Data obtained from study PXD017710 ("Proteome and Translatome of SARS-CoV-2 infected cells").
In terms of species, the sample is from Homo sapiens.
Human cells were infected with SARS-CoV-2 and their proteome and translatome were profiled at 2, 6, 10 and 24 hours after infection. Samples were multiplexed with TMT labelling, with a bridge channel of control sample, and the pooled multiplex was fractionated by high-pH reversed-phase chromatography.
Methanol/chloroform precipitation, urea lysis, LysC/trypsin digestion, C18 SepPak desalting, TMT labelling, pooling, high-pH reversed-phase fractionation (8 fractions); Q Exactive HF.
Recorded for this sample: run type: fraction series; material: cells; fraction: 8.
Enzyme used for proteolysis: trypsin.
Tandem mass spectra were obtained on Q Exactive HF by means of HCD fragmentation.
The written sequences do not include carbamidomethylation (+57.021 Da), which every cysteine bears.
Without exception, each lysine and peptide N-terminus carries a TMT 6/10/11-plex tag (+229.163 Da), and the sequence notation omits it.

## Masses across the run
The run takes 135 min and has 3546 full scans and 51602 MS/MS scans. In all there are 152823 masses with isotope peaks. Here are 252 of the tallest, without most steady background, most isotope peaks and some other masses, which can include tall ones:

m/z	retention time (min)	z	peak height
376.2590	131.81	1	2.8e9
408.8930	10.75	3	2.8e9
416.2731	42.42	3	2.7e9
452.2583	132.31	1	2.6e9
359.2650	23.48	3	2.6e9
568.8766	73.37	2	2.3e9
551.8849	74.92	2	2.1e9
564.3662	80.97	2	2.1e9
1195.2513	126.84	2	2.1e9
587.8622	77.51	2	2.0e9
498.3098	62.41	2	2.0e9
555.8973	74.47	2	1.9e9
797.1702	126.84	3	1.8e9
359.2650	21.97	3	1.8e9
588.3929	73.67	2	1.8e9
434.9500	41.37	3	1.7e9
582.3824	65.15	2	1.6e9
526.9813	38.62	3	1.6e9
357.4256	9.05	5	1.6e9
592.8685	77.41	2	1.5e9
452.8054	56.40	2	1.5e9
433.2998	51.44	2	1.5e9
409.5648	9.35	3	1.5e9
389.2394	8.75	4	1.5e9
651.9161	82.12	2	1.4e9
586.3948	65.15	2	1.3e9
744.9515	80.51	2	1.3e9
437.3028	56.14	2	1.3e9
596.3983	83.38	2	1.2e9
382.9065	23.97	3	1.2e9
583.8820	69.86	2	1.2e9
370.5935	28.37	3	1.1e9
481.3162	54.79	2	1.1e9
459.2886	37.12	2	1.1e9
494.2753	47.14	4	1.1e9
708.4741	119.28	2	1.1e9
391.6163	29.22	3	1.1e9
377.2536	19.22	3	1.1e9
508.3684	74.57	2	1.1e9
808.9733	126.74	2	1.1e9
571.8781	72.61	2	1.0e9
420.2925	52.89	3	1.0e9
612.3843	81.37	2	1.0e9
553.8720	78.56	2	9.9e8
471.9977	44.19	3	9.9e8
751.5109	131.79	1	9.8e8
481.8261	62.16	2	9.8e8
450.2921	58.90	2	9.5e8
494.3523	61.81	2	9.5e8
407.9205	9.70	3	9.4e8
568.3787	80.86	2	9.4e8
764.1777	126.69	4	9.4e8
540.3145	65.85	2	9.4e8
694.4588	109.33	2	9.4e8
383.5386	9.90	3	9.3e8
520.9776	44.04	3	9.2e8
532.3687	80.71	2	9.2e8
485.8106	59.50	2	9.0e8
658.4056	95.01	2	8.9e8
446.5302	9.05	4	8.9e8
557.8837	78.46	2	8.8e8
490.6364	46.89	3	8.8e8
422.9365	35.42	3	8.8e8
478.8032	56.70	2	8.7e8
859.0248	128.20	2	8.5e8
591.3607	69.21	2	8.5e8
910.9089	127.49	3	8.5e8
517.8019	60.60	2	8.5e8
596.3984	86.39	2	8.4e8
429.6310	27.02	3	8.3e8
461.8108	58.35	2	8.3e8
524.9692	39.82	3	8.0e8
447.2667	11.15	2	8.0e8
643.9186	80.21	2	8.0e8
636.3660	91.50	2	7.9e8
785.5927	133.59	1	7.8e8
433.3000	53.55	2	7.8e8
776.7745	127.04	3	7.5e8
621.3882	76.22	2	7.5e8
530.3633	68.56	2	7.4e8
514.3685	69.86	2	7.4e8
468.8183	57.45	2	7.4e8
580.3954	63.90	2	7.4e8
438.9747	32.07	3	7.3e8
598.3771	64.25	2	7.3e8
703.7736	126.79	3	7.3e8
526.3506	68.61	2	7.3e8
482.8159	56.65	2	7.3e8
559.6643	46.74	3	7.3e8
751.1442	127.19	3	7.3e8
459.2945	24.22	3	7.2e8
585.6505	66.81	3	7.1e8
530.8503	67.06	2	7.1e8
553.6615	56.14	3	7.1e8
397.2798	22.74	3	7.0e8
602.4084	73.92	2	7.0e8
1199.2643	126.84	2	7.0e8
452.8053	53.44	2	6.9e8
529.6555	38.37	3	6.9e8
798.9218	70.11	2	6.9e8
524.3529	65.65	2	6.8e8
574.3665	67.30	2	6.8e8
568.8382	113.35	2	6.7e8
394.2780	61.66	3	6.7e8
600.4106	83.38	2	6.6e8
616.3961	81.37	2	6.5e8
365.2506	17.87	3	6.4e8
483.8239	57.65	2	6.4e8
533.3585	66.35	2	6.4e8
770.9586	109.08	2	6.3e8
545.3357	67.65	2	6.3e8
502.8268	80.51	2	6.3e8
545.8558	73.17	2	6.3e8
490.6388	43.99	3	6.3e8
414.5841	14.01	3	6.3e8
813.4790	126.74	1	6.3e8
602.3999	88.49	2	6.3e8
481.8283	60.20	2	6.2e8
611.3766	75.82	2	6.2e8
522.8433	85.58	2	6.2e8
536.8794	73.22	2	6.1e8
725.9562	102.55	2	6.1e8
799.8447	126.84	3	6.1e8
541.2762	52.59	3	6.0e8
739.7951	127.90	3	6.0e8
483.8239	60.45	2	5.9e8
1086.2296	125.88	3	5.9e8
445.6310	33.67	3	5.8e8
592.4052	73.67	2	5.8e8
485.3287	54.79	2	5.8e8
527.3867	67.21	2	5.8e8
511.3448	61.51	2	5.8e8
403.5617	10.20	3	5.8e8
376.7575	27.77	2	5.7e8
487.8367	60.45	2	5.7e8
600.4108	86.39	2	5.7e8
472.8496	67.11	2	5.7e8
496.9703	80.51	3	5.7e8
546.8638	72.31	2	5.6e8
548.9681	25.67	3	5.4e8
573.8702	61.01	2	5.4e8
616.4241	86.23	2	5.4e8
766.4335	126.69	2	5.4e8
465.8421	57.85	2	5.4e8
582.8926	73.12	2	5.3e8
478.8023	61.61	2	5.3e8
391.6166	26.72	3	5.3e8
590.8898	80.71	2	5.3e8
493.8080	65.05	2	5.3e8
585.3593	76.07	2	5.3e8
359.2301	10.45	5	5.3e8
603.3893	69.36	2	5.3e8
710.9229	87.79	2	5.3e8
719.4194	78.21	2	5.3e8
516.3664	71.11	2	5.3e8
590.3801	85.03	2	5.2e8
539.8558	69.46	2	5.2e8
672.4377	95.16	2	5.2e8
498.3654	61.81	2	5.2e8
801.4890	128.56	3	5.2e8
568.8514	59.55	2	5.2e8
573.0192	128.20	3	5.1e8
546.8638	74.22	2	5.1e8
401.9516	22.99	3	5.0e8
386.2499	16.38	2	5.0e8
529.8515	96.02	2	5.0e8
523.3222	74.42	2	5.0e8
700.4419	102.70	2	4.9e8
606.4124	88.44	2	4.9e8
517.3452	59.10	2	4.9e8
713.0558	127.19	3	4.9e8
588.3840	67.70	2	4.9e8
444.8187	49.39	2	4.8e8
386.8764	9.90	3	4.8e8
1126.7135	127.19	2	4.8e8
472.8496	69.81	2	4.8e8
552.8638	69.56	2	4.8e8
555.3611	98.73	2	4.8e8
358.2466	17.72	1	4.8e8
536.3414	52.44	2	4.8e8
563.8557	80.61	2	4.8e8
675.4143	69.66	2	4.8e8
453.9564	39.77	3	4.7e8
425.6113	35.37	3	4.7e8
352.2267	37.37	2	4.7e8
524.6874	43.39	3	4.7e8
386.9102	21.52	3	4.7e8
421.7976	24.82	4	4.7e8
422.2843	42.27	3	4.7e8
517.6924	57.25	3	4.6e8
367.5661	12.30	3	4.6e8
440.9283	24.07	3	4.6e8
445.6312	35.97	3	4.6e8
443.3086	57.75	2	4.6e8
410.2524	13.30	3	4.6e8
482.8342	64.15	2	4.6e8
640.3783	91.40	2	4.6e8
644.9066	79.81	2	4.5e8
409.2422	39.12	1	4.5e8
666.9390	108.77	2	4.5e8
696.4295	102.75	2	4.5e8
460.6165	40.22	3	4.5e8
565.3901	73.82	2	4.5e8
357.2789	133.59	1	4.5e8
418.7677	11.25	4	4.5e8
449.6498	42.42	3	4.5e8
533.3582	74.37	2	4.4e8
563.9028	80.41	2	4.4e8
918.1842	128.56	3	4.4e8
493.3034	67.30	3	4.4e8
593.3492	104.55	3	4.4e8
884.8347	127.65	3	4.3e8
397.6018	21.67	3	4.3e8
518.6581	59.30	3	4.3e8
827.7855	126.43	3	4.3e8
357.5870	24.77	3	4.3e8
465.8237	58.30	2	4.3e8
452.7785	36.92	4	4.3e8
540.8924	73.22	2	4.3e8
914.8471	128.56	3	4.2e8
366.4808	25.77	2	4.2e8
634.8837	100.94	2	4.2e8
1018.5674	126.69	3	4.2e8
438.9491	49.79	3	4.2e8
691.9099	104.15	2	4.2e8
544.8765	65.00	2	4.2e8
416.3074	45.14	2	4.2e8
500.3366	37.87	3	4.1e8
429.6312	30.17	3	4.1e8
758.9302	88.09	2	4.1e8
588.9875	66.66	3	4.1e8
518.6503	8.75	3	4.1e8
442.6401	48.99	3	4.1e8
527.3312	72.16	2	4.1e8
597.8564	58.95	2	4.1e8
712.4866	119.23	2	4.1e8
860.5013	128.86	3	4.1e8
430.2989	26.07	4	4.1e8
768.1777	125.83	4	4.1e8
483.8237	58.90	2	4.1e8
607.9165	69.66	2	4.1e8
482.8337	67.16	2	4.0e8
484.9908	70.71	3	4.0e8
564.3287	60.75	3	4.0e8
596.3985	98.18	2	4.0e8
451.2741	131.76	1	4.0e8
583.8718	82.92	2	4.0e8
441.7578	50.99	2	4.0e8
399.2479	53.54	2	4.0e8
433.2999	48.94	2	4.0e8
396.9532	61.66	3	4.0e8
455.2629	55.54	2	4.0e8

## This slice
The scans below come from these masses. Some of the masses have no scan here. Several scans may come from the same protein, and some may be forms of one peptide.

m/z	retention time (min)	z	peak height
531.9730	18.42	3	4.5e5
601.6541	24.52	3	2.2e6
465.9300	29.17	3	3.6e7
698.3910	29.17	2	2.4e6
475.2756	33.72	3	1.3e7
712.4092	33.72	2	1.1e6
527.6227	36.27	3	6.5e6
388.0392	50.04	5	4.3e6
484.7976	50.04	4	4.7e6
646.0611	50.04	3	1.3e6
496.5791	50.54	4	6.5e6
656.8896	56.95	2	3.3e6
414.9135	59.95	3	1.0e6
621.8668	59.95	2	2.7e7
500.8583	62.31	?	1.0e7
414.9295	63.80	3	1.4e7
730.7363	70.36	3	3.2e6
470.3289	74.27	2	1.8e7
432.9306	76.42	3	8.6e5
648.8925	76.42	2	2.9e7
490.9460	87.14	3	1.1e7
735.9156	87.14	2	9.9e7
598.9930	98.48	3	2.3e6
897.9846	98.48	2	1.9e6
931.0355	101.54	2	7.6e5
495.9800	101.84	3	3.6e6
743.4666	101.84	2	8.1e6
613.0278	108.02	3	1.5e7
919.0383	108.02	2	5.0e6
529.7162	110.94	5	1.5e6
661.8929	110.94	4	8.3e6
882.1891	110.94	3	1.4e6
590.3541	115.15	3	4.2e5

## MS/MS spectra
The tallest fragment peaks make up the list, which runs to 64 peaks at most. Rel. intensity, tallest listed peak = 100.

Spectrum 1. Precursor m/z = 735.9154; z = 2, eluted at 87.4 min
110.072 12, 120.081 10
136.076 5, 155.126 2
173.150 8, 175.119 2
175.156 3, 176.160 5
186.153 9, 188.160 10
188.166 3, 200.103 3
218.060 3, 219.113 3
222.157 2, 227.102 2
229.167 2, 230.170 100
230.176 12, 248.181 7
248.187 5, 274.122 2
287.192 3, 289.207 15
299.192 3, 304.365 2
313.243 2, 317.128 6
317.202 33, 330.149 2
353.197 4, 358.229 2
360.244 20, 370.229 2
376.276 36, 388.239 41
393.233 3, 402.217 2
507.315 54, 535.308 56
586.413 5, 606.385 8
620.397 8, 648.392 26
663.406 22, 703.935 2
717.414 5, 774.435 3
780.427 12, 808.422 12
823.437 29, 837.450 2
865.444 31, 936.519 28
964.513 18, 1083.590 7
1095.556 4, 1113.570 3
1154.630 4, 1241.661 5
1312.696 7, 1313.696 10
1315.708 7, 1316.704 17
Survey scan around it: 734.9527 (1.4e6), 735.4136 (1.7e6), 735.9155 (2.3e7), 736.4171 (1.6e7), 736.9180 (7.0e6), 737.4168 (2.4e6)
Proposed peptide: SAFLCGVMK (99%)
From: Heterogeneous nuclear ribonucleoprotein Q (SYNCRIP, O60506) (or a close relative)
Peaks accounted for:
376.276 → y1
507.315 → y2
606.385 → y3
663.406 → y4
823.437 → y5
936.519 → y6
1083.590 → y7
1154.630 → y8
317.202 → b1
388.239 → b2
535.308 → b3
648.392 → b4
808.422 → b5
865.444 → b6
964.513 → b7
1095.556 → b8
370.229 → b2-H2O
289.207 → a1
360.244 → a2
620.397 → a4
780.427 → a5
837.450 → a6
218.060 → int CG
219.113 → int AF
274.122 → int LC
317.128 → int CGV
120.081 → F immonium
230.170 → intact tag

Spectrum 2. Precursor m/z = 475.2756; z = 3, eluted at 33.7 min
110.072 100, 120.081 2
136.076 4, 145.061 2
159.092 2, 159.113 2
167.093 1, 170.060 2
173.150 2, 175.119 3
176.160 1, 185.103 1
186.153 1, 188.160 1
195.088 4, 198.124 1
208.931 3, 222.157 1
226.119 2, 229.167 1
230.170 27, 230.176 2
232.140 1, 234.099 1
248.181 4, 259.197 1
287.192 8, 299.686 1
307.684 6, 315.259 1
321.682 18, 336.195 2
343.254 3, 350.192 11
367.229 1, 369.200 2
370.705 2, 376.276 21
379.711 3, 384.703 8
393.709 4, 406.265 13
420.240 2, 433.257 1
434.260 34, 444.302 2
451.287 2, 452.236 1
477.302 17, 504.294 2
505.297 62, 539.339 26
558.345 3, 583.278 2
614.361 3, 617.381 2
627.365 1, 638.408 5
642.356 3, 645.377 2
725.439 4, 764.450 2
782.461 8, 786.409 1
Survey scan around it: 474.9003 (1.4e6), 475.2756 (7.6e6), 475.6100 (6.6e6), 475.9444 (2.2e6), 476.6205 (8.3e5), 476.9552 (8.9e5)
Proposed peptide: GFAHGSVYK (99%)
From: DNA-directed RNA polymerase I subunit RPA2 (POLR1B, Q9H9Y6)
Peaks accounted for:
376.276 → y1
539.339 → y2
638.408 → y3
725.439 → y4
782.461 → y5
287.192 → b1
434.260 → b2
505.297 → b3
642.356 → b4
321.682 → b4^2+
350.192 → b5^2+
786.409 → b6
393.709 → b6^2+
764.450 → y5-H2O
384.703 → b6-H2O^2+
259.197 → a1
406.265 → a2
477.302 → a3
614.361 → a4
145.061 → int GS
167.093 → int HG-CO
195.088 → int HG
110.072 → H immonium
120.081 → F immonium
136.076 → Y immonium
230.170 → intact tag

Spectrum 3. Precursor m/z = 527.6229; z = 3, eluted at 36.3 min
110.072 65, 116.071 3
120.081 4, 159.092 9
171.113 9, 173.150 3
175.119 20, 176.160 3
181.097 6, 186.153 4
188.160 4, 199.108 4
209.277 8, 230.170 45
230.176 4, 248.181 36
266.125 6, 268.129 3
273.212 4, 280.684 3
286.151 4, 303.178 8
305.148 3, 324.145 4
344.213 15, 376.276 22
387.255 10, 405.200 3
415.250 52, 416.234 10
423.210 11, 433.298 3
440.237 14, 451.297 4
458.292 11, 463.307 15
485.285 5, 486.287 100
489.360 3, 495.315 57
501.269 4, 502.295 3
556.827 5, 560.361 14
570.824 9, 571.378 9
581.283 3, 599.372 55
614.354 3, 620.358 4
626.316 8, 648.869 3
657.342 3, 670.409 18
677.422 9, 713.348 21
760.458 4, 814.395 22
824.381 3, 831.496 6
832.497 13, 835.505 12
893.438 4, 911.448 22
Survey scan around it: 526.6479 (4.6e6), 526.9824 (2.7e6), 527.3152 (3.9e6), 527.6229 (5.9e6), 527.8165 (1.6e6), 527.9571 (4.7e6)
Proposed peptide: NAALAPTSWHQR (99%)
From: Protein cordon-bleu (COBL, O75128)
Peaks accounted for:
175.119 → y1
303.178 → y2
440.237 → y3
626.316 → y4
713.348 → y5
814.395 → y6
911.448 → y7
344.213 → b1
415.250 → b2
486.287 → b3
599.372 → b4
670.409 → b5
286.151 → y2-NH3
423.210 → y3-NH3
305.148 → y4-NH3^2+
893.438 → y7-H2O
387.255 → a2
458.292 → a3
571.378 → a4
171.113 → int PT-CO
181.097 → int PT-H2O
199.108 → int PT
266.125 → int HQ
324.145 → int WH
110.072 → H immonium
159.092 → W immonium
230.170 → intact tag

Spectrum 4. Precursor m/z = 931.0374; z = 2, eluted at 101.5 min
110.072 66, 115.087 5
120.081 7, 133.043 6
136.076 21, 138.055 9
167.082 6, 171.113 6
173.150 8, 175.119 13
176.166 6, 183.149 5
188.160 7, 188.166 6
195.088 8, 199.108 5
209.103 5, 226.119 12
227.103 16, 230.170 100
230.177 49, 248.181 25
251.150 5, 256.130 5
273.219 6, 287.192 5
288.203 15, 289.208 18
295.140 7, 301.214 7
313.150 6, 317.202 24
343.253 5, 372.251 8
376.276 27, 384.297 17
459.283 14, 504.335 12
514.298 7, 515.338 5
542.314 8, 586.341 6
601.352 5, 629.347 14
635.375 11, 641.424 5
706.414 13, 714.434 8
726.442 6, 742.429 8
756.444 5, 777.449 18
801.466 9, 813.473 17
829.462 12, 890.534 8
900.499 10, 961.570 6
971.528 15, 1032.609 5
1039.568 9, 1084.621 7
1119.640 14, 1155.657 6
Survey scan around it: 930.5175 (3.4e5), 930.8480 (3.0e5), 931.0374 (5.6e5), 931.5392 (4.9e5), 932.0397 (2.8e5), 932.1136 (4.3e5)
Proposed peptide: SPQSLSAAIAAMQK (99%)
From: Matrix metalloproteinase-14 (MMP14, P50281)
Peaks accounted for:
376.276 → y1
504.335 → y2
635.375 → y3
706.414 → y4
777.449 → y5
890.534 → y6
961.570 → y7
1032.609 → y8
1119.640 → y9
317.202 → b1
542.314 → b3
629.347 → b4
742.429 → b5
829.462 → b6
900.499 → b7
971.528 → b8
1084.621 → b9
1155.657 → b10
289.208 → a1
601.352 → a4
714.434 → a5
801.466 → a6
295.140 → int PQS-H2O
313.150 → int PQS
230.170 → intact tag

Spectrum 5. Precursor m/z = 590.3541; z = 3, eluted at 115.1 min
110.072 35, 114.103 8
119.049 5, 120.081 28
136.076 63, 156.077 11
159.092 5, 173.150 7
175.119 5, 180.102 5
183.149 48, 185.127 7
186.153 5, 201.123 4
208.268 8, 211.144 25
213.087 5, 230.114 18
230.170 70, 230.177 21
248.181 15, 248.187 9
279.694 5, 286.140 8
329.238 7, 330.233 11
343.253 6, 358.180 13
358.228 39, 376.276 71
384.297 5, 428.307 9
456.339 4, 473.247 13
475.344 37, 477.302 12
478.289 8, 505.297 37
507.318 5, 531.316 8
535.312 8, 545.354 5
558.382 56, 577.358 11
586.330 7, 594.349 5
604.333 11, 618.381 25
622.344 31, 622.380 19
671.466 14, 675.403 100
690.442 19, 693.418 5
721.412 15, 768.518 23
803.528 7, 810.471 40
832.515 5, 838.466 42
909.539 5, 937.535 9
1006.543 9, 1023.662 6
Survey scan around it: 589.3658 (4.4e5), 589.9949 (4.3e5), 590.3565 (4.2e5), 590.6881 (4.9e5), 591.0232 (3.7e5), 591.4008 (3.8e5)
Proposed peptide: QFLGYVPIM[+15.9949]VK (99%)
From: DNA-directed RNA polymerase I subunit RPA2 (POLR1B, Q9H9Y6)
Peaks accounted for:
376.276 → y1
475.344 → y2
622.380 → y3
832.515 → y5
358.228 → b1
505.297 → b2
618.381 → b3
675.403 → b4
838.466 → b5
937.535 → b6
558.382 → y3-CH4SO
671.466 → y4-CH4SO
768.518 → y5-CH4SO
330.233 → a1
477.302 → a2
810.471 → a5
909.539 → a6
183.149 → int PI-CO
211.144 → int PI
358.180 → int PIM[+15.9949]
120.081 → F immonium
136.076 → Y immonium
230.170 → intact tag

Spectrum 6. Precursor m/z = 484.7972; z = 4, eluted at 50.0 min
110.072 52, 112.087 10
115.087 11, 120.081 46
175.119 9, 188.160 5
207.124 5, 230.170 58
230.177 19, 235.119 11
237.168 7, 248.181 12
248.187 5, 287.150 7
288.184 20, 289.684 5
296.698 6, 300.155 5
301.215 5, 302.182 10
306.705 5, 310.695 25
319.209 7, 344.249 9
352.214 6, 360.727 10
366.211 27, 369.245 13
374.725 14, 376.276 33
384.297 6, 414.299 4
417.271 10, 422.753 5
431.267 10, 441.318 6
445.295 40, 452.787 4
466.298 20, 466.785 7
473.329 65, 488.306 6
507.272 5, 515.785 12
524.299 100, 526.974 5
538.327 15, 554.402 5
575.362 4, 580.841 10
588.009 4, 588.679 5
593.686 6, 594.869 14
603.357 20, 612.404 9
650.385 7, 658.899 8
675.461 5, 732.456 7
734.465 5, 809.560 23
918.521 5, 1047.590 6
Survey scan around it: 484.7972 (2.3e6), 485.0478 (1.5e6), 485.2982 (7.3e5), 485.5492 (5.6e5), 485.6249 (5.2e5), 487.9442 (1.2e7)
Proposed peptide: RPHQIADLFRPK (99%)
From: Mitochondrial amidoxime-reducing component 1 (MTARC1, Q5VT66)
Peaks accounted for:
376.276 → y1
473.329 → y2
237.168 → y2^2+
445.295 → y5^2+
538.327 → y7^2+
594.869 → y8^2+
658.899 → y9^2+
310.695 → b3^2+
374.725 → b4^2+
431.267 → b5^2+
466.785 → b6^2+
1047.590 → b7
524.299 → b7^2+
580.841 → b8^2+
612.404 → y3-NH3
306.705 → y3-NH3^2+
650.385 → y9-NH3^2+
466.298 → b2-NH3
603.357 → b3-NH3
302.182 → b3-NH3^2+
366.211 → b4-NH3^2+
422.753 → b5-NH3^2+
515.785 → b7-NH3^2+
207.124 → int PH-CO
235.119 → int PH
300.155 → int IAD
110.072 → H immonium
112.087 → R-NH3 immonium
120.081 → F immonium
230.170 → intact tag

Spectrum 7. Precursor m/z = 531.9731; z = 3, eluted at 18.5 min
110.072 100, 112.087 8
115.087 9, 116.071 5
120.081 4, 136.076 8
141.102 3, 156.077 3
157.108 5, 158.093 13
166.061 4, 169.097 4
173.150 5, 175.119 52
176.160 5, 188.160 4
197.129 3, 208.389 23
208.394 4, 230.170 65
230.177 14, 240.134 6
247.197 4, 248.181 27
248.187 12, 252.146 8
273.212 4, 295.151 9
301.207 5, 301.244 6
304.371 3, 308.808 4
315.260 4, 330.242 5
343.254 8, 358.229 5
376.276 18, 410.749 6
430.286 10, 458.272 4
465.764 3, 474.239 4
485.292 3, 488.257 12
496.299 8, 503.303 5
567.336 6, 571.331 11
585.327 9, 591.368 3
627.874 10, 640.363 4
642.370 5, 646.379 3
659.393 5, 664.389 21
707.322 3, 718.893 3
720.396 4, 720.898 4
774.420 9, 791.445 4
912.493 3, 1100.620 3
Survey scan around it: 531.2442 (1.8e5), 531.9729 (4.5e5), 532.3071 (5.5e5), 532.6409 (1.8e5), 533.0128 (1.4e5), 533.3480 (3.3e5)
Proposed peptide: LSTQDRPAAIHR (99%)
From: Protein cordon-bleu (COBL, O75128)
Peaks accounted for:
175.119 → y1
496.299 → y4
567.336 → y5
664.389 → y6
410.749 → y7^2+
343.254 → b1
430.286 → b2
659.393 → b4
774.420 → b5
465.764 → b6^2+
585.327 → b9^2+
157.108 → y1-H2O
158.093 → y1-NH3
295.151 → y2-NH3
642.370 → b4-NH3
315.260 → a1
141.102 → int PA-CO
169.097 → int PA
240.134 → int PAA
110.072 → H immonium
112.087 → R-NH3 immonium
230.170 → intact tag

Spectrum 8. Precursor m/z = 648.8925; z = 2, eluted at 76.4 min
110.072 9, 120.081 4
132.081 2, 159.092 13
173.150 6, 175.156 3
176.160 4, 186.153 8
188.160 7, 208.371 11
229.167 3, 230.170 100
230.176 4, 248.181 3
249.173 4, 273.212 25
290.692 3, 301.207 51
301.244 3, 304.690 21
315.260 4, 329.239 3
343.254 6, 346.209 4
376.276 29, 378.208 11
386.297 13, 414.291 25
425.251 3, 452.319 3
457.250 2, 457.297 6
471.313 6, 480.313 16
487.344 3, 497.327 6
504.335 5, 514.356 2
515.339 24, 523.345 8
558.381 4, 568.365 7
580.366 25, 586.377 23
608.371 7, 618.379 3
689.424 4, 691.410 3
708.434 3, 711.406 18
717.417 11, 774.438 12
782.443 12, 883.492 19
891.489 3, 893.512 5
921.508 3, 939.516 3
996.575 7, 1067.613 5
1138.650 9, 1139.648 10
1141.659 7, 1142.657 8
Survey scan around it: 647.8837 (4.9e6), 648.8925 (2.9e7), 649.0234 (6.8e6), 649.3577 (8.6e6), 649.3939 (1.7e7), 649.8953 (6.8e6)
Proposed peptide: AITAMGFK (99%)
From: Probable ATP-dependent RNA helicase DDX27 (DDX27, Q96GQ7)
Peaks accounted for:
376.276 → y1
523.345 → y2
580.366 → y3
711.406 → y4
782.443 → y5
883.492 → y6
996.575 → y7
301.207 → b1
414.291 → b2
515.339 → b3
586.377 → b4
717.417 → b5
774.438 → b6
921.508 → b7
497.327 → b3-H2O
568.365 → b4-H2O
273.212 → a1
386.297 → a2
487.344 → a3
558.381 → a4
689.424 → a5
893.512 → a7
120.081 → F immonium
230.170 → intact tag

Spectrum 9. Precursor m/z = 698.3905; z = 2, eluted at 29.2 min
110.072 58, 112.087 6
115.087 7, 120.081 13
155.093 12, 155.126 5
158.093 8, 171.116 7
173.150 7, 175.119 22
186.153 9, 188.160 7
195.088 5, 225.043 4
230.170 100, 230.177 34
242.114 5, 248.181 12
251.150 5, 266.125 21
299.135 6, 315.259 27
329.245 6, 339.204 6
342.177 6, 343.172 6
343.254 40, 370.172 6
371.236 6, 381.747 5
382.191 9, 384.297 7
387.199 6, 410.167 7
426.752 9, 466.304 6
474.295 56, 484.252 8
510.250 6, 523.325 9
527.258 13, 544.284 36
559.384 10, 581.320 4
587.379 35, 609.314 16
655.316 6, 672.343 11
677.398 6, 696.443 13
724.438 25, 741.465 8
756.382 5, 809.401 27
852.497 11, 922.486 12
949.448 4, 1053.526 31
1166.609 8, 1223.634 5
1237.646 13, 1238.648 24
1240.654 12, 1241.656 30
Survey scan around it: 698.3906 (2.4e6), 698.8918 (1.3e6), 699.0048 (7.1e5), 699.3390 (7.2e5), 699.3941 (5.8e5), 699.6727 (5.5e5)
Proposed peptide: IMIHQPSGGAR (99%)
From: ATP-dependent Clp protease proteolytic subunit, mitochondrial (CLPP, Q16740)
Peaks accounted for:
175.119 → y1
544.284 → y6
672.343 → y7
809.401 → y8
922.486 → y9
1053.526 → y10
343.254 → b1
474.295 → b2
587.379 → b3
724.438 → b4
852.497 → b5
426.752 → b5^2+
158.093 → y1-NH3
343.172 → y4-NH3
655.316 → y7-NH3
315.259 → a1
559.384 → a3
696.443 → a4
242.114 → int PSG
251.150 → int IH
266.125 → int HQ
299.135 → int PSGG
370.172 → int QPSG
382.191 → int MIH
510.250 → int MIHQ
110.072 → H immonium
112.087 → R-NH3 immonium
230.170 → intact tag

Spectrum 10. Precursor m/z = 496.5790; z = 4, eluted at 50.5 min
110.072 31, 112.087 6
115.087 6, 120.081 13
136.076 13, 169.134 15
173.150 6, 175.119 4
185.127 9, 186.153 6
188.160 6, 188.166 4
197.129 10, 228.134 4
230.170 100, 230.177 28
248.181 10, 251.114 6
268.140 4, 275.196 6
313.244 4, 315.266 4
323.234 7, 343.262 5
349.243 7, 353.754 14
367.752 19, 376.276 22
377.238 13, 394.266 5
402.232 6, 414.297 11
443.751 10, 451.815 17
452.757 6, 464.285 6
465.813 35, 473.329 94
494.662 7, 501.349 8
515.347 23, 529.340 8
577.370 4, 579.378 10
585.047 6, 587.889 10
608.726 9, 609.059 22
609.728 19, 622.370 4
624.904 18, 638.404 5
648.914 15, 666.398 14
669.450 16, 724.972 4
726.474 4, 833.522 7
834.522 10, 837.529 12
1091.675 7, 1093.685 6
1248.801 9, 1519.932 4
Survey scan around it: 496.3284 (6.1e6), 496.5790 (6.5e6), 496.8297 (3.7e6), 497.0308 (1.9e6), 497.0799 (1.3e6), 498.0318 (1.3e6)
Proposed peptide: FKPVVQRPVPK with an M+1 precursor (99%)
From: Protein cordon-bleu (COBL, O75128)
Peaks accounted for:
376.276 → y1
473.329 → y2
669.450 → y4
1248.801 → y9
624.904 → y9^2+
377.238 → b1
367.752 → b2^2+
465.813 → b4^2+
515.347 → b5^2+
579.378 → b6^2+
648.914 → b7-NH3^2+
349.243 → a1
112.087 → R-NH3 immonium
120.081 → F immonium
230.170 → intact tag

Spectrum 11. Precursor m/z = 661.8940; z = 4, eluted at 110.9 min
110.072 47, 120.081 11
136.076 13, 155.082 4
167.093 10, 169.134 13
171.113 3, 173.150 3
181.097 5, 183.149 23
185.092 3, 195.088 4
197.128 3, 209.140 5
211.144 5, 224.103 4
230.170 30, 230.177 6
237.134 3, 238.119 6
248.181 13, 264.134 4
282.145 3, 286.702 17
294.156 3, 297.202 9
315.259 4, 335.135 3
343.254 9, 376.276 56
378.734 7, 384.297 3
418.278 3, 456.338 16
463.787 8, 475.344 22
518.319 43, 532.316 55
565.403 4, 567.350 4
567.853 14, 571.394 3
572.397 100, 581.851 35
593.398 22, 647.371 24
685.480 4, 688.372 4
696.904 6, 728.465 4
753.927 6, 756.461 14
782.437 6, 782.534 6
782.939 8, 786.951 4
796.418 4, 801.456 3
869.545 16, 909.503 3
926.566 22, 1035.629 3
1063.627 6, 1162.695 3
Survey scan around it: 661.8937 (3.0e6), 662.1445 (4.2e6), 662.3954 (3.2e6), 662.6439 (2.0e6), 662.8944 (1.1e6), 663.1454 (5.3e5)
Proposed peptide: LLHYLGHVMVNGPTTPIPVK (99%)
From: Pyruvate carboxylase, mitochondrial (PC, P11498)
Peaks accounted for:
376.276 → y1
475.344 → y2
572.397 → y3
286.702 → y3^2+
685.480 → y4
782.534 → y5
343.254 → b1
456.338 → b2
593.398 → b3
297.202 → b3^2+
756.461 → b4
378.734 → b4^2+
869.545 → b5
926.566 → b6
463.787 → b6^2+
1063.627 → b7
532.316 → b7^2+
1162.695 → b8
581.851 → b8^2+
647.371 → b9^2+
696.904 → b10^2+
753.927 → b11^2+
782.437 → b12^2+
315.259 → a1
565.403 → a3
728.465 → a4
1035.629 → a7
155.082 → int GP
167.093 → int GH-CO
169.134 → int PV-CO
171.113 → int LG
183.149 → int PI-CO
195.088 → int GH
197.128 → int PV
209.140 → int HV-CO
211.144 → int PI
237.134 → int HV
294.156 → int GHV
110.072 → H immonium
136.076 → Y immonium
230.170 → intact tag
782.939 → b12^2+ iso1

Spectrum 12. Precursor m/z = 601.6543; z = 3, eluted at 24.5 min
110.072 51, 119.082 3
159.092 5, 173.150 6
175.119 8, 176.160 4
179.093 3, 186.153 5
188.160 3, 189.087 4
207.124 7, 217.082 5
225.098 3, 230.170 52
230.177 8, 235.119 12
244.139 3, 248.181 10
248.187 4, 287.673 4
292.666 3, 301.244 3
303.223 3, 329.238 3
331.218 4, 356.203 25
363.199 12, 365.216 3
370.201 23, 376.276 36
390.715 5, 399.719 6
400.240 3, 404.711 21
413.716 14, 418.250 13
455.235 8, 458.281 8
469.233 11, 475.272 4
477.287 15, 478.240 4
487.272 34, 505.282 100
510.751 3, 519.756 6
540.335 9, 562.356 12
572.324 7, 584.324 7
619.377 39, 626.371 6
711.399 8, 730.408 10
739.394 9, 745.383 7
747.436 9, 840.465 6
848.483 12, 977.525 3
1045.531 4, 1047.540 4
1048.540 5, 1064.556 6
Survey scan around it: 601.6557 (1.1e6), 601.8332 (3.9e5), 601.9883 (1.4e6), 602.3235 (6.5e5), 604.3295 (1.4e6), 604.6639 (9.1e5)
Proposed peptide: TSSPHSETQGWK (99%)
From: Protein cordon-bleu (COBL, O75128)
Peaks accounted for:
376.276 → y1
562.356 → y2
619.377 → y3
747.436 → y4
848.483 → y5
977.525 → y6
1064.556 → y7
331.218 → b1
418.250 → b2
505.282 → b3
739.394 → b5
370.201 → b5^2+
413.716 → b6^2+
478.240 → b7^2+
730.408 → y4-NH3
1047.540 → y7-NH3
400.240 → b2-H2O
487.272 → b3-H2O
584.324 → b4-H2O
404.711 → b6-H2O^2+
469.233 → b7-H2O^2+
519.756 → b8-H2O^2+
303.223 → a1
477.287 → a3
711.399 → a5
189.087 → int SE-CO
207.124 → int PH-CO
217.082 → int SE
225.098 → int HS
235.119 → int PH
110.072 → H immonium
159.092 → W immonium
230.170 → intact tag
1048.540 → y7-NH3 iso1

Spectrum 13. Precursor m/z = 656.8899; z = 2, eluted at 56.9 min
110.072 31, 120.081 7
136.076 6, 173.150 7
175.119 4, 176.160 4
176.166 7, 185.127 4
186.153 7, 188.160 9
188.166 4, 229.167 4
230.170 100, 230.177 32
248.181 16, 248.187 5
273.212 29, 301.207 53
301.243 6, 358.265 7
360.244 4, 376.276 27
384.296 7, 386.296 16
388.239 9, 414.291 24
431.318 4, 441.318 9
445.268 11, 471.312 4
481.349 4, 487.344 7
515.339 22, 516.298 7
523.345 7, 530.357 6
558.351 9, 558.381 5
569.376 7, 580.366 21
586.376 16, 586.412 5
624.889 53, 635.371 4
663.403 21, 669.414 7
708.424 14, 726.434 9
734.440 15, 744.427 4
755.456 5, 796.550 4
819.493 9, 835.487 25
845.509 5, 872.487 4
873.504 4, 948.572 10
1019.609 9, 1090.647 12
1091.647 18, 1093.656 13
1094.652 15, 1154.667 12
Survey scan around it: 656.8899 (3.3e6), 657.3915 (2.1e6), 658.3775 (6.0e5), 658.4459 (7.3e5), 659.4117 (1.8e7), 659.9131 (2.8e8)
Relative to scan 8, this peptide measures about 15.99 Da heavier. Recurring here: scan 8's b1, b2, b3, b4, y1, y2 and y3.
Proposed peptide: AITAM[+15.9949]GFK (99%)
From: Probable ATP-dependent RNA helicase DDX27 (DDX27, Q96GQ7)
Peaks accounted for:
376.276 → y1
523.345 → y2
580.366 → y3
301.207 → b1
414.291 → b2
515.339 → b3
586.376 → b4
358.265 → y1-H2O
663.403 → y4-CH4SO
734.440 → y5-CH4SO
835.487 → y6-CH4SO
948.572 → y7-CH4SO
669.414 → b5-CH4SO
726.434 → b6-CH4SO
873.504 → b7-CH4SO
273.212 → a1
386.296 → a2
487.344 → a3
558.381 → a4
624.889 → p-CH4SO^2+
120.081 → F immonium
230.170 → intact tag

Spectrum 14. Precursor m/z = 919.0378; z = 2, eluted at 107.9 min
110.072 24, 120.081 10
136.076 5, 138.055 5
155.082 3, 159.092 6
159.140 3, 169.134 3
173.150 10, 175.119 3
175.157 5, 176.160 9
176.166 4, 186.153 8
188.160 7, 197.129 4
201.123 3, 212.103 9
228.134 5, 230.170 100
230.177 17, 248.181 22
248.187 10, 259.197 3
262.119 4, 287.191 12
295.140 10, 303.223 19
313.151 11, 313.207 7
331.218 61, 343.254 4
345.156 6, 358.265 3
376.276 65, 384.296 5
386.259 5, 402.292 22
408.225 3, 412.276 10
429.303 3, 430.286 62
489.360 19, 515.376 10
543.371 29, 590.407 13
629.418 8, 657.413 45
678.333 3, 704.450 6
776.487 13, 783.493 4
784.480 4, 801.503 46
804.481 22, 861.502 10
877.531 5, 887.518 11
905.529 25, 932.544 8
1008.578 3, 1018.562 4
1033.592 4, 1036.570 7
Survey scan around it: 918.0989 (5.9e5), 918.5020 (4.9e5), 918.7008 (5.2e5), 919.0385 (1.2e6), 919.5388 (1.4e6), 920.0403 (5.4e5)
Proposed peptide: TVINFTMPNTIK (99%)
From: Probable ATP-dependent RNA helicase DDX27 (DDX27, Q96GQ7)
Peaks accounted for:
376.276 → y1
489.360 → y2
590.407 → y3
704.450 → y4
801.503 → y5
932.544 → y6
1033.592 → y7
331.218 → b1
430.286 → b2
543.371 → b3
657.413 → b4
804.481 → b5
905.529 → b6
1036.570 → b7
358.265 → y1-H2O
783.493 → y5-H2O
784.480 → y5-NH3
412.276 → b2-H2O
887.518 → b6-H2O
1018.562 → b7-H2O
303.223 → a1
402.292 → a2
515.376 → a3
629.418 → a4
776.487 → a5
877.531 → a6
1008.578 → a7
212.103 → int PN
228.134 → int IN
262.119 → int NF
295.140 → int PNT-H2O
313.151 → int PNT
120.081 → F immonium
230.170 → intact tag

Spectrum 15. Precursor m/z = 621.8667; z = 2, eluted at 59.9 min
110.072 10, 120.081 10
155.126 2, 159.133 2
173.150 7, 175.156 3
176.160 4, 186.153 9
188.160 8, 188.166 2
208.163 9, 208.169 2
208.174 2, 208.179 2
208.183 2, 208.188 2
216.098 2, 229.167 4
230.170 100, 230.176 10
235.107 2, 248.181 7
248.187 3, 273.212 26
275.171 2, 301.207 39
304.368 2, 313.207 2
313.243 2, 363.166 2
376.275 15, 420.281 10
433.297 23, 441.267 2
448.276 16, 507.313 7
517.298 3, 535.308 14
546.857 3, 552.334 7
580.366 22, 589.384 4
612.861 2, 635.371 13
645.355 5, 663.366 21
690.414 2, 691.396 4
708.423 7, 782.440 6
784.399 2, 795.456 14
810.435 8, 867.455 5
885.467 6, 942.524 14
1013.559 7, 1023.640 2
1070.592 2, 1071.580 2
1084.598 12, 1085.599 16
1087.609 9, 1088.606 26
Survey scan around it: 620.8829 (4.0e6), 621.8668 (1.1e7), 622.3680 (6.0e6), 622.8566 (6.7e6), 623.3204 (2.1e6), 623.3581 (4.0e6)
Proposed peptide: AFSQFGK (99%)
From: Heterogeneous nuclear ribonucleoprotein Q (SYNCRIP, O60506)
Peaks accounted for:
376.275 → y1
433.297 → y2
580.366 → y3
708.423 → y4
795.456 → y5
942.524 → y6
301.207 → b1
448.276 → b2
535.308 → b3
663.366 → b4
810.435 → b5
867.455 → b6
690.414 → y4-H2O
691.396 → y4-NH3
517.298 → b3-H2O
645.355 → b4-H2O
273.212 → a1
420.281 → a2
507.313 → a3
635.371 → a4
782.440 → a5
612.861 → p-H2O^2+
216.098 → int SQ
235.107 → int FS
363.166 → int FSQ
120.081 → F immonium
230.170 → intact tag

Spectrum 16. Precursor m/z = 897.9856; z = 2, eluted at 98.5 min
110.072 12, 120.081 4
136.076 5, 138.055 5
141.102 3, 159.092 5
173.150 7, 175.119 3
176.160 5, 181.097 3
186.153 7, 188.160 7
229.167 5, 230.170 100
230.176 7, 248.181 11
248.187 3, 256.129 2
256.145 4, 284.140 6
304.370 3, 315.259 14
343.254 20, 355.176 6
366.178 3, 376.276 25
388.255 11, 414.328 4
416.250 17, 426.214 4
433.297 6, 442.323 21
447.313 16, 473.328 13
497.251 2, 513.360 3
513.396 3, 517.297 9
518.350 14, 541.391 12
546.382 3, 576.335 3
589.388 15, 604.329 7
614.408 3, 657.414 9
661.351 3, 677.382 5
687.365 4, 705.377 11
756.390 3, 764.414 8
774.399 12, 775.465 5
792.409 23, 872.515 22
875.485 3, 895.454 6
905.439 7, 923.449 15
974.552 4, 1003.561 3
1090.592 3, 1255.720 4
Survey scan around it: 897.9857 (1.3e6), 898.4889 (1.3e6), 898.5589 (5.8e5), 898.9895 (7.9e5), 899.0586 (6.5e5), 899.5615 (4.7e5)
Proposed peptide: WTSTSMPWAAAK (99%)
From: Isoaspartyl peptidase/L-asparaginase (ASRGL1, Q7L266)
Peaks accounted for:
376.276 → y1
447.313 → y2
518.350 → y3
589.388 → y4
775.465 → y5
872.515 → y6
1003.561 → y7
1090.592 → y8
416.250 → b1
517.297 → b2
604.329 → b3
705.377 → b4
792.409 → b5
923.449 → b6
687.365 → b4-H2O
774.399 → b5-H2O
905.439 → b6-H2O
388.255 → a1
576.335 → a3
677.382 → a4
764.414 → a5
895.454 → a6
355.176 → int PWA
426.214 → int PWAA
497.251 → int PWAAA
159.092 → W immonium
230.170 → intact tag

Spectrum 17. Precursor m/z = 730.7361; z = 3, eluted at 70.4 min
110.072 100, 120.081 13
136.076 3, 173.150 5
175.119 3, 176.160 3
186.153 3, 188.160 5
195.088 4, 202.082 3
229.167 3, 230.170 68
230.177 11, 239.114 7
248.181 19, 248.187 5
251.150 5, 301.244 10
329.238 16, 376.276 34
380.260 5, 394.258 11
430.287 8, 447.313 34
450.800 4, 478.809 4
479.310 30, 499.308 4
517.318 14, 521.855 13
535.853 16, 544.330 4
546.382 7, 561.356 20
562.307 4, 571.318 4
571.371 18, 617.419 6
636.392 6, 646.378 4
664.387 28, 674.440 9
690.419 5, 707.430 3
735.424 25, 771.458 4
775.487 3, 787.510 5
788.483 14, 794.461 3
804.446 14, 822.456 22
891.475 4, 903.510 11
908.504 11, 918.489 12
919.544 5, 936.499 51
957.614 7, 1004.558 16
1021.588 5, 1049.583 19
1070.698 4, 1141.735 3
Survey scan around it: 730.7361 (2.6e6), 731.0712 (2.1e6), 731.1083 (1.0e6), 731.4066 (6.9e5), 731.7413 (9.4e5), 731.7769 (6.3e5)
Proposed peptide: VTSFASNLHTDNLNAK (99%)
From: Protein cordon-bleu (COBL, O75128)
Peaks accounted for:
376.276 → y1
447.313 → y2
561.356 → y3
674.440 → y4
788.483 → y5
903.510 → y6
1004.558 → y7
571.318 → y8^2+
329.238 → b1
430.287 → b2
517.318 → b3
664.387 → b4
735.424 → b5
822.456 → b6
936.499 → b7
1049.583 → b8
544.330 → y3-NH3
771.458 → y5-NH3
562.307 → y8-H2O^2+
499.308 → b3-H2O
646.378 → b4-H2O
804.446 → b6-H2O
918.489 → b7-H2O
301.244 → a1
636.392 → a4
707.430 → a5
794.461 → a6
908.504 → a7
1021.588 → a8
202.082 → int SN
239.114 → int HT
251.150 → int LH
110.072 → H immonium
120.081 → F immonium
230.170 → intact tag
Apparently also in the isolation window: KAEIGIAMGSGTAVAK, charge 3, m/z 731.11; its peaks: y3 546.382, y4 617.419, y6 775.487, b3 787.510, y8 919.544, b5 957.614, b6 1070.698, b7 1141.735

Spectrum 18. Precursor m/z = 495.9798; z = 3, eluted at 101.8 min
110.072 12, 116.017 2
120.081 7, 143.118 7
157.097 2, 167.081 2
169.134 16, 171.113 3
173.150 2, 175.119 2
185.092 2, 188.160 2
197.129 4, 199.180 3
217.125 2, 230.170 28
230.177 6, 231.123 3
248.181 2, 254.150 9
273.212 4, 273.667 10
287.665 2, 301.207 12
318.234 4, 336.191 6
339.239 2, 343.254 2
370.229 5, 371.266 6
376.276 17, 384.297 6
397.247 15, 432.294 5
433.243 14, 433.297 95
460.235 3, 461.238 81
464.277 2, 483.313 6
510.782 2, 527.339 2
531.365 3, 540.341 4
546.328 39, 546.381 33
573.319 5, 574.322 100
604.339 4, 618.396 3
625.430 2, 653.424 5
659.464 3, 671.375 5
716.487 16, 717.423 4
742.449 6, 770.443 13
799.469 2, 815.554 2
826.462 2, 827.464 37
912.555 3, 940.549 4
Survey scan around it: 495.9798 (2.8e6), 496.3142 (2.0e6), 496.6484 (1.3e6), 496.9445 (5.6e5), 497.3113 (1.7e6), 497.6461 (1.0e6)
Proposed peptide: ACIPVGLLGK (99%)
From: Probable ATP-dependent RNA helicase DDX27 (DDX27, Q96GQ7)
Peaks accounted for:
376.276 → y1
433.297 → y2
546.381 → y3
659.464 → y4
716.487 → y5
815.554 → y6
301.207 → b1
461.238 → b2
574.322 → b3
671.375 → b4
770.443 → b5
827.464 → b6
940.549 → b7
273.212 → a1
433.243 → a2
546.328 → a3
742.449 → a5
799.469 → a6
912.555 → a7
143.118 → int GL-CO
157.097 → int VG
169.134 → int PV-CO
171.113 → int GL
197.129 → int PV
254.150 → int PVG
230.170 → intact tag

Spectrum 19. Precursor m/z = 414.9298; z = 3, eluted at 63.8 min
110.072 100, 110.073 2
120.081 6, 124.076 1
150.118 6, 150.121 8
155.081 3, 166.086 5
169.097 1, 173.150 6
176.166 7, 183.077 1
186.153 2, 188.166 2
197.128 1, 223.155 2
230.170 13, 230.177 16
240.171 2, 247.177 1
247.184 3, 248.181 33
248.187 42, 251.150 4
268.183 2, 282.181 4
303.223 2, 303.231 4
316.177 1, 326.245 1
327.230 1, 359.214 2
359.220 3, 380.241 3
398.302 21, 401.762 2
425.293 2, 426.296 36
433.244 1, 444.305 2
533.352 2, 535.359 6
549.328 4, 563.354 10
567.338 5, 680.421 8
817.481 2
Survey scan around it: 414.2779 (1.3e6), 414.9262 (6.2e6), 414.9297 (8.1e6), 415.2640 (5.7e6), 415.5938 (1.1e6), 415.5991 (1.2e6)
Proposed peptide: unknown

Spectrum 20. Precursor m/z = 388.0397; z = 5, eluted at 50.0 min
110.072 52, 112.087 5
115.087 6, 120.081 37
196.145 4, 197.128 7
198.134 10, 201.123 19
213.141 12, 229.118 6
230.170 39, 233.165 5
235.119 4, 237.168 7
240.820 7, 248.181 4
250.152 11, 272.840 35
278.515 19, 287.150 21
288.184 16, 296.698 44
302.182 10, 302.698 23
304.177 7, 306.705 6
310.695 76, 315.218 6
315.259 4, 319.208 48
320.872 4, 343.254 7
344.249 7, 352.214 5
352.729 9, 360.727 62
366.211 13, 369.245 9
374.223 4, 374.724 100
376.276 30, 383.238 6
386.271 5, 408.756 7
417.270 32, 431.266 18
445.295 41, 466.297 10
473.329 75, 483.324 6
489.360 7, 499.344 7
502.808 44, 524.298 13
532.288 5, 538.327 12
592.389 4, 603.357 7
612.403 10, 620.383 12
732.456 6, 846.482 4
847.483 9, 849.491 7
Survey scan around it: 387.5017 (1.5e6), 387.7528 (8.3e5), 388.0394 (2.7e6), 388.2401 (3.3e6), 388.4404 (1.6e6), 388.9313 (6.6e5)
Same neutral mass as scan 6, in a different charge state and at about the same time. Recurring here: that scan's b4^2+, b5^2+, b7^2+, y1, y2, y2^2+, y5^2+ and y7^2+.
Proposed peptide: RPHQIADLFRPK (99%)
From: Mitochondrial amidoxime-reducing component 1 (MTARC1, Q5VT66)
Peaks accounted for:
376.276 → y1
473.329 → y2
237.168 → y2^2+
315.218 → y3^2+
445.295 → y5^2+
502.808 → y6^2+
538.327 → y7^2+
386.271 → b1
483.324 → b2
620.383 → b3
310.695 → b3^2+
374.724 → b4^2+
250.152 → b4^3+
431.266 → b5^2+
524.298 → b7^2+
612.403 → y3-NH3
306.705 → y3-NH3^2+
466.297 → b2-NH3
603.357 → b3-NH3
302.182 → b3-NH3^2+
366.211 → b4-NH3^2+
592.389 → a3
201.123 → int DL-CO
229.118 → int DL
235.119 → int PH
304.177 → int FR
532.288 → int DLFR
110.072 → H immonium
112.087 → R-NH3 immonium
120.081 → F immonium
230.170 → intact tag

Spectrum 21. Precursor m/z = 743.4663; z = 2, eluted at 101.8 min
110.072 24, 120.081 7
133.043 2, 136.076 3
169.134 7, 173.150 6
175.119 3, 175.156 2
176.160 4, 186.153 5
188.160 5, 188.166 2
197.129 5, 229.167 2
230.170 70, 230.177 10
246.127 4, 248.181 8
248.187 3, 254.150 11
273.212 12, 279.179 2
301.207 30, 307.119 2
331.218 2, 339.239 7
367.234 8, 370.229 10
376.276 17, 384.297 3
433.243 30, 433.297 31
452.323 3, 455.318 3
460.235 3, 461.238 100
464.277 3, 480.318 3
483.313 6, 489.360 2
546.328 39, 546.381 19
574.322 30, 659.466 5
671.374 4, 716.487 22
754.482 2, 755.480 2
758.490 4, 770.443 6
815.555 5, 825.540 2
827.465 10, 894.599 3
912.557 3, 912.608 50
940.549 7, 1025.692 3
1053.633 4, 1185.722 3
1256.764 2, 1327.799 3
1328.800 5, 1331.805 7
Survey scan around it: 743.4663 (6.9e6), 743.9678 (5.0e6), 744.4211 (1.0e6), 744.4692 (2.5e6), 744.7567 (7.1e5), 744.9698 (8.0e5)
Same neutral mass as scan 18, at another charge and at about the same time. Shared peaks include that scan's b6, b7, y1, y2, y3, y4, y5 and y6.
Proposed peptide: ACIPVGLLGK (99%)
From: Probable ATP-dependent RNA helicase DDX27 (DDX27, Q96GQ7)
Peaks accounted for:
376.276 → y1
433.297 → y2
546.381 → y3
659.466 → y4
716.487 → y5
815.555 → y6
912.608 → y7
1025.692 → y8
1185.722 → y9
301.207 → b1
461.238 → b2
574.322 → b3
671.374 → b4
770.443 → b5
827.465 → b6
940.549 → b7
1053.633 → b8
273.212 → a1
433.243 → a2
546.328 → a3
912.557 → a7
169.134 → int PV-CO
197.129 → int PV
254.150 → int PVG
367.234 → int IPVG
480.318 → int PVGLL
133.043 → C(cam) immonium
230.170 → intact tag

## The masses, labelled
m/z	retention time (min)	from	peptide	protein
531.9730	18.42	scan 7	LSTQDRPAAIHR	COBL
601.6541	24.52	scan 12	TSSPHSETQGWK	COBL
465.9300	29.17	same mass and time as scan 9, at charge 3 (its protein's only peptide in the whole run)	IMIHQPSGGAR	CLPP (rests on one peptide)
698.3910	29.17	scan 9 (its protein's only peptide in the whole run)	IMIHQPSGGAR	CLPP (rests on one peptide)
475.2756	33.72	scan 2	GFAHGSVYK	POLR1B
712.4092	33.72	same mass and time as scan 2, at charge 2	GFAHGSVYK	POLR1B
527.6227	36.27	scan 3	NAALAPTSWHQR	COBL
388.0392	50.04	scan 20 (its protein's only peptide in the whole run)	RPHQIADLFRPK	MTARC1 (rests on one peptide)
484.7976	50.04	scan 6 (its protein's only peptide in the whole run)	RPHQIADLFRPK	MTARC1 (rests on one peptide)
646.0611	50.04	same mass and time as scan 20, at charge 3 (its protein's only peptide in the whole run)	RPHQIADLFRPK	MTARC1 (rests on one peptide)
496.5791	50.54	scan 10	FKPVVQRPVPK with an M+1 precursor	COBL
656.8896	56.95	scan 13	AITAM[+15.9949]GFK	DDX27
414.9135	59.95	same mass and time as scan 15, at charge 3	AFSQFGK	SYNCRIP
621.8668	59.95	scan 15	AFSQFGK	SYNCRIP
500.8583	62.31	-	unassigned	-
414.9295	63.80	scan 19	unassigned	-
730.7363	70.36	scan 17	VTSFASNLHTDNLNAK	COBL
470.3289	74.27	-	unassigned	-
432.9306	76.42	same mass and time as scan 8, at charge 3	AITAMGFK	DDX27
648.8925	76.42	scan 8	AITAMGFK	DDX27
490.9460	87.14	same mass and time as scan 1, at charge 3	SAFLCGVMK	SYNCRIP (or a close relative)
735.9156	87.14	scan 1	SAFLCGVMK	SYNCRIP (or a close relative)
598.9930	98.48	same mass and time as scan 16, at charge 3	WTSTSMPWAAAK	ASRGL1
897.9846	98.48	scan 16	WTSTSMPWAAAK	ASRGL1
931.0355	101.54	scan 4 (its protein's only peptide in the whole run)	SPQSLSAAIAAMQK	MMP14 (rests on one peptide)
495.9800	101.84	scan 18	ACIPVGLLGK	DDX27
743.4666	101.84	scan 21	ACIPVGLLGK	DDX27
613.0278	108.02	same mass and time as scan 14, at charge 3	TVINFTMPNTIK	DDX27
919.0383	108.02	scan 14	TVINFTMPNTIK	DDX27
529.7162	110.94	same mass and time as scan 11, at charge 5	LLHYLGHVMVNGPTTPIPVK	PC
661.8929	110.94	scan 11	LLHYLGHVMVNGPTTPIPVK	PC
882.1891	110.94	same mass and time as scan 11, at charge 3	LLHYLGHVMVNGPTTPIPVK	PC
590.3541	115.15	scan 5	QFLGYVPIM[+15.9949]VK	POLR1B

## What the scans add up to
- Scans 1 and 15: 2 peptides of Heterogeneous nuclear ribonucleoprotein Q (SYNCRIP, O60506). These scans cover residues 92-100 and 357-363 of its 623 residues. 1 of the peptides could also come from a close relative.
- Scans 2 and 5: 2 peptides of DNA-directed RNA polymerase I subunit RPA2 (POLR1B, Q9H9Y6). These scans cover residues 132-142 and 767-775 of its 1135 residues.
- Scans 3, 7, 10, 12 and 17: 5 peptides of Protein cordon-bleu (COBL, O75128). These scans cover residues 631-646, 680-691, 915-926, 961-972 and 1095-1105 of its 1261 residues.
- Scans 8, 13, 14, 18 and 21: 3 peptides of Probable ATP-dependent RNA helicase DDX27 (DDX27, Q96GQ7). These scans cover residues 201-208, 216-225 and 503-514 of its 765 residues.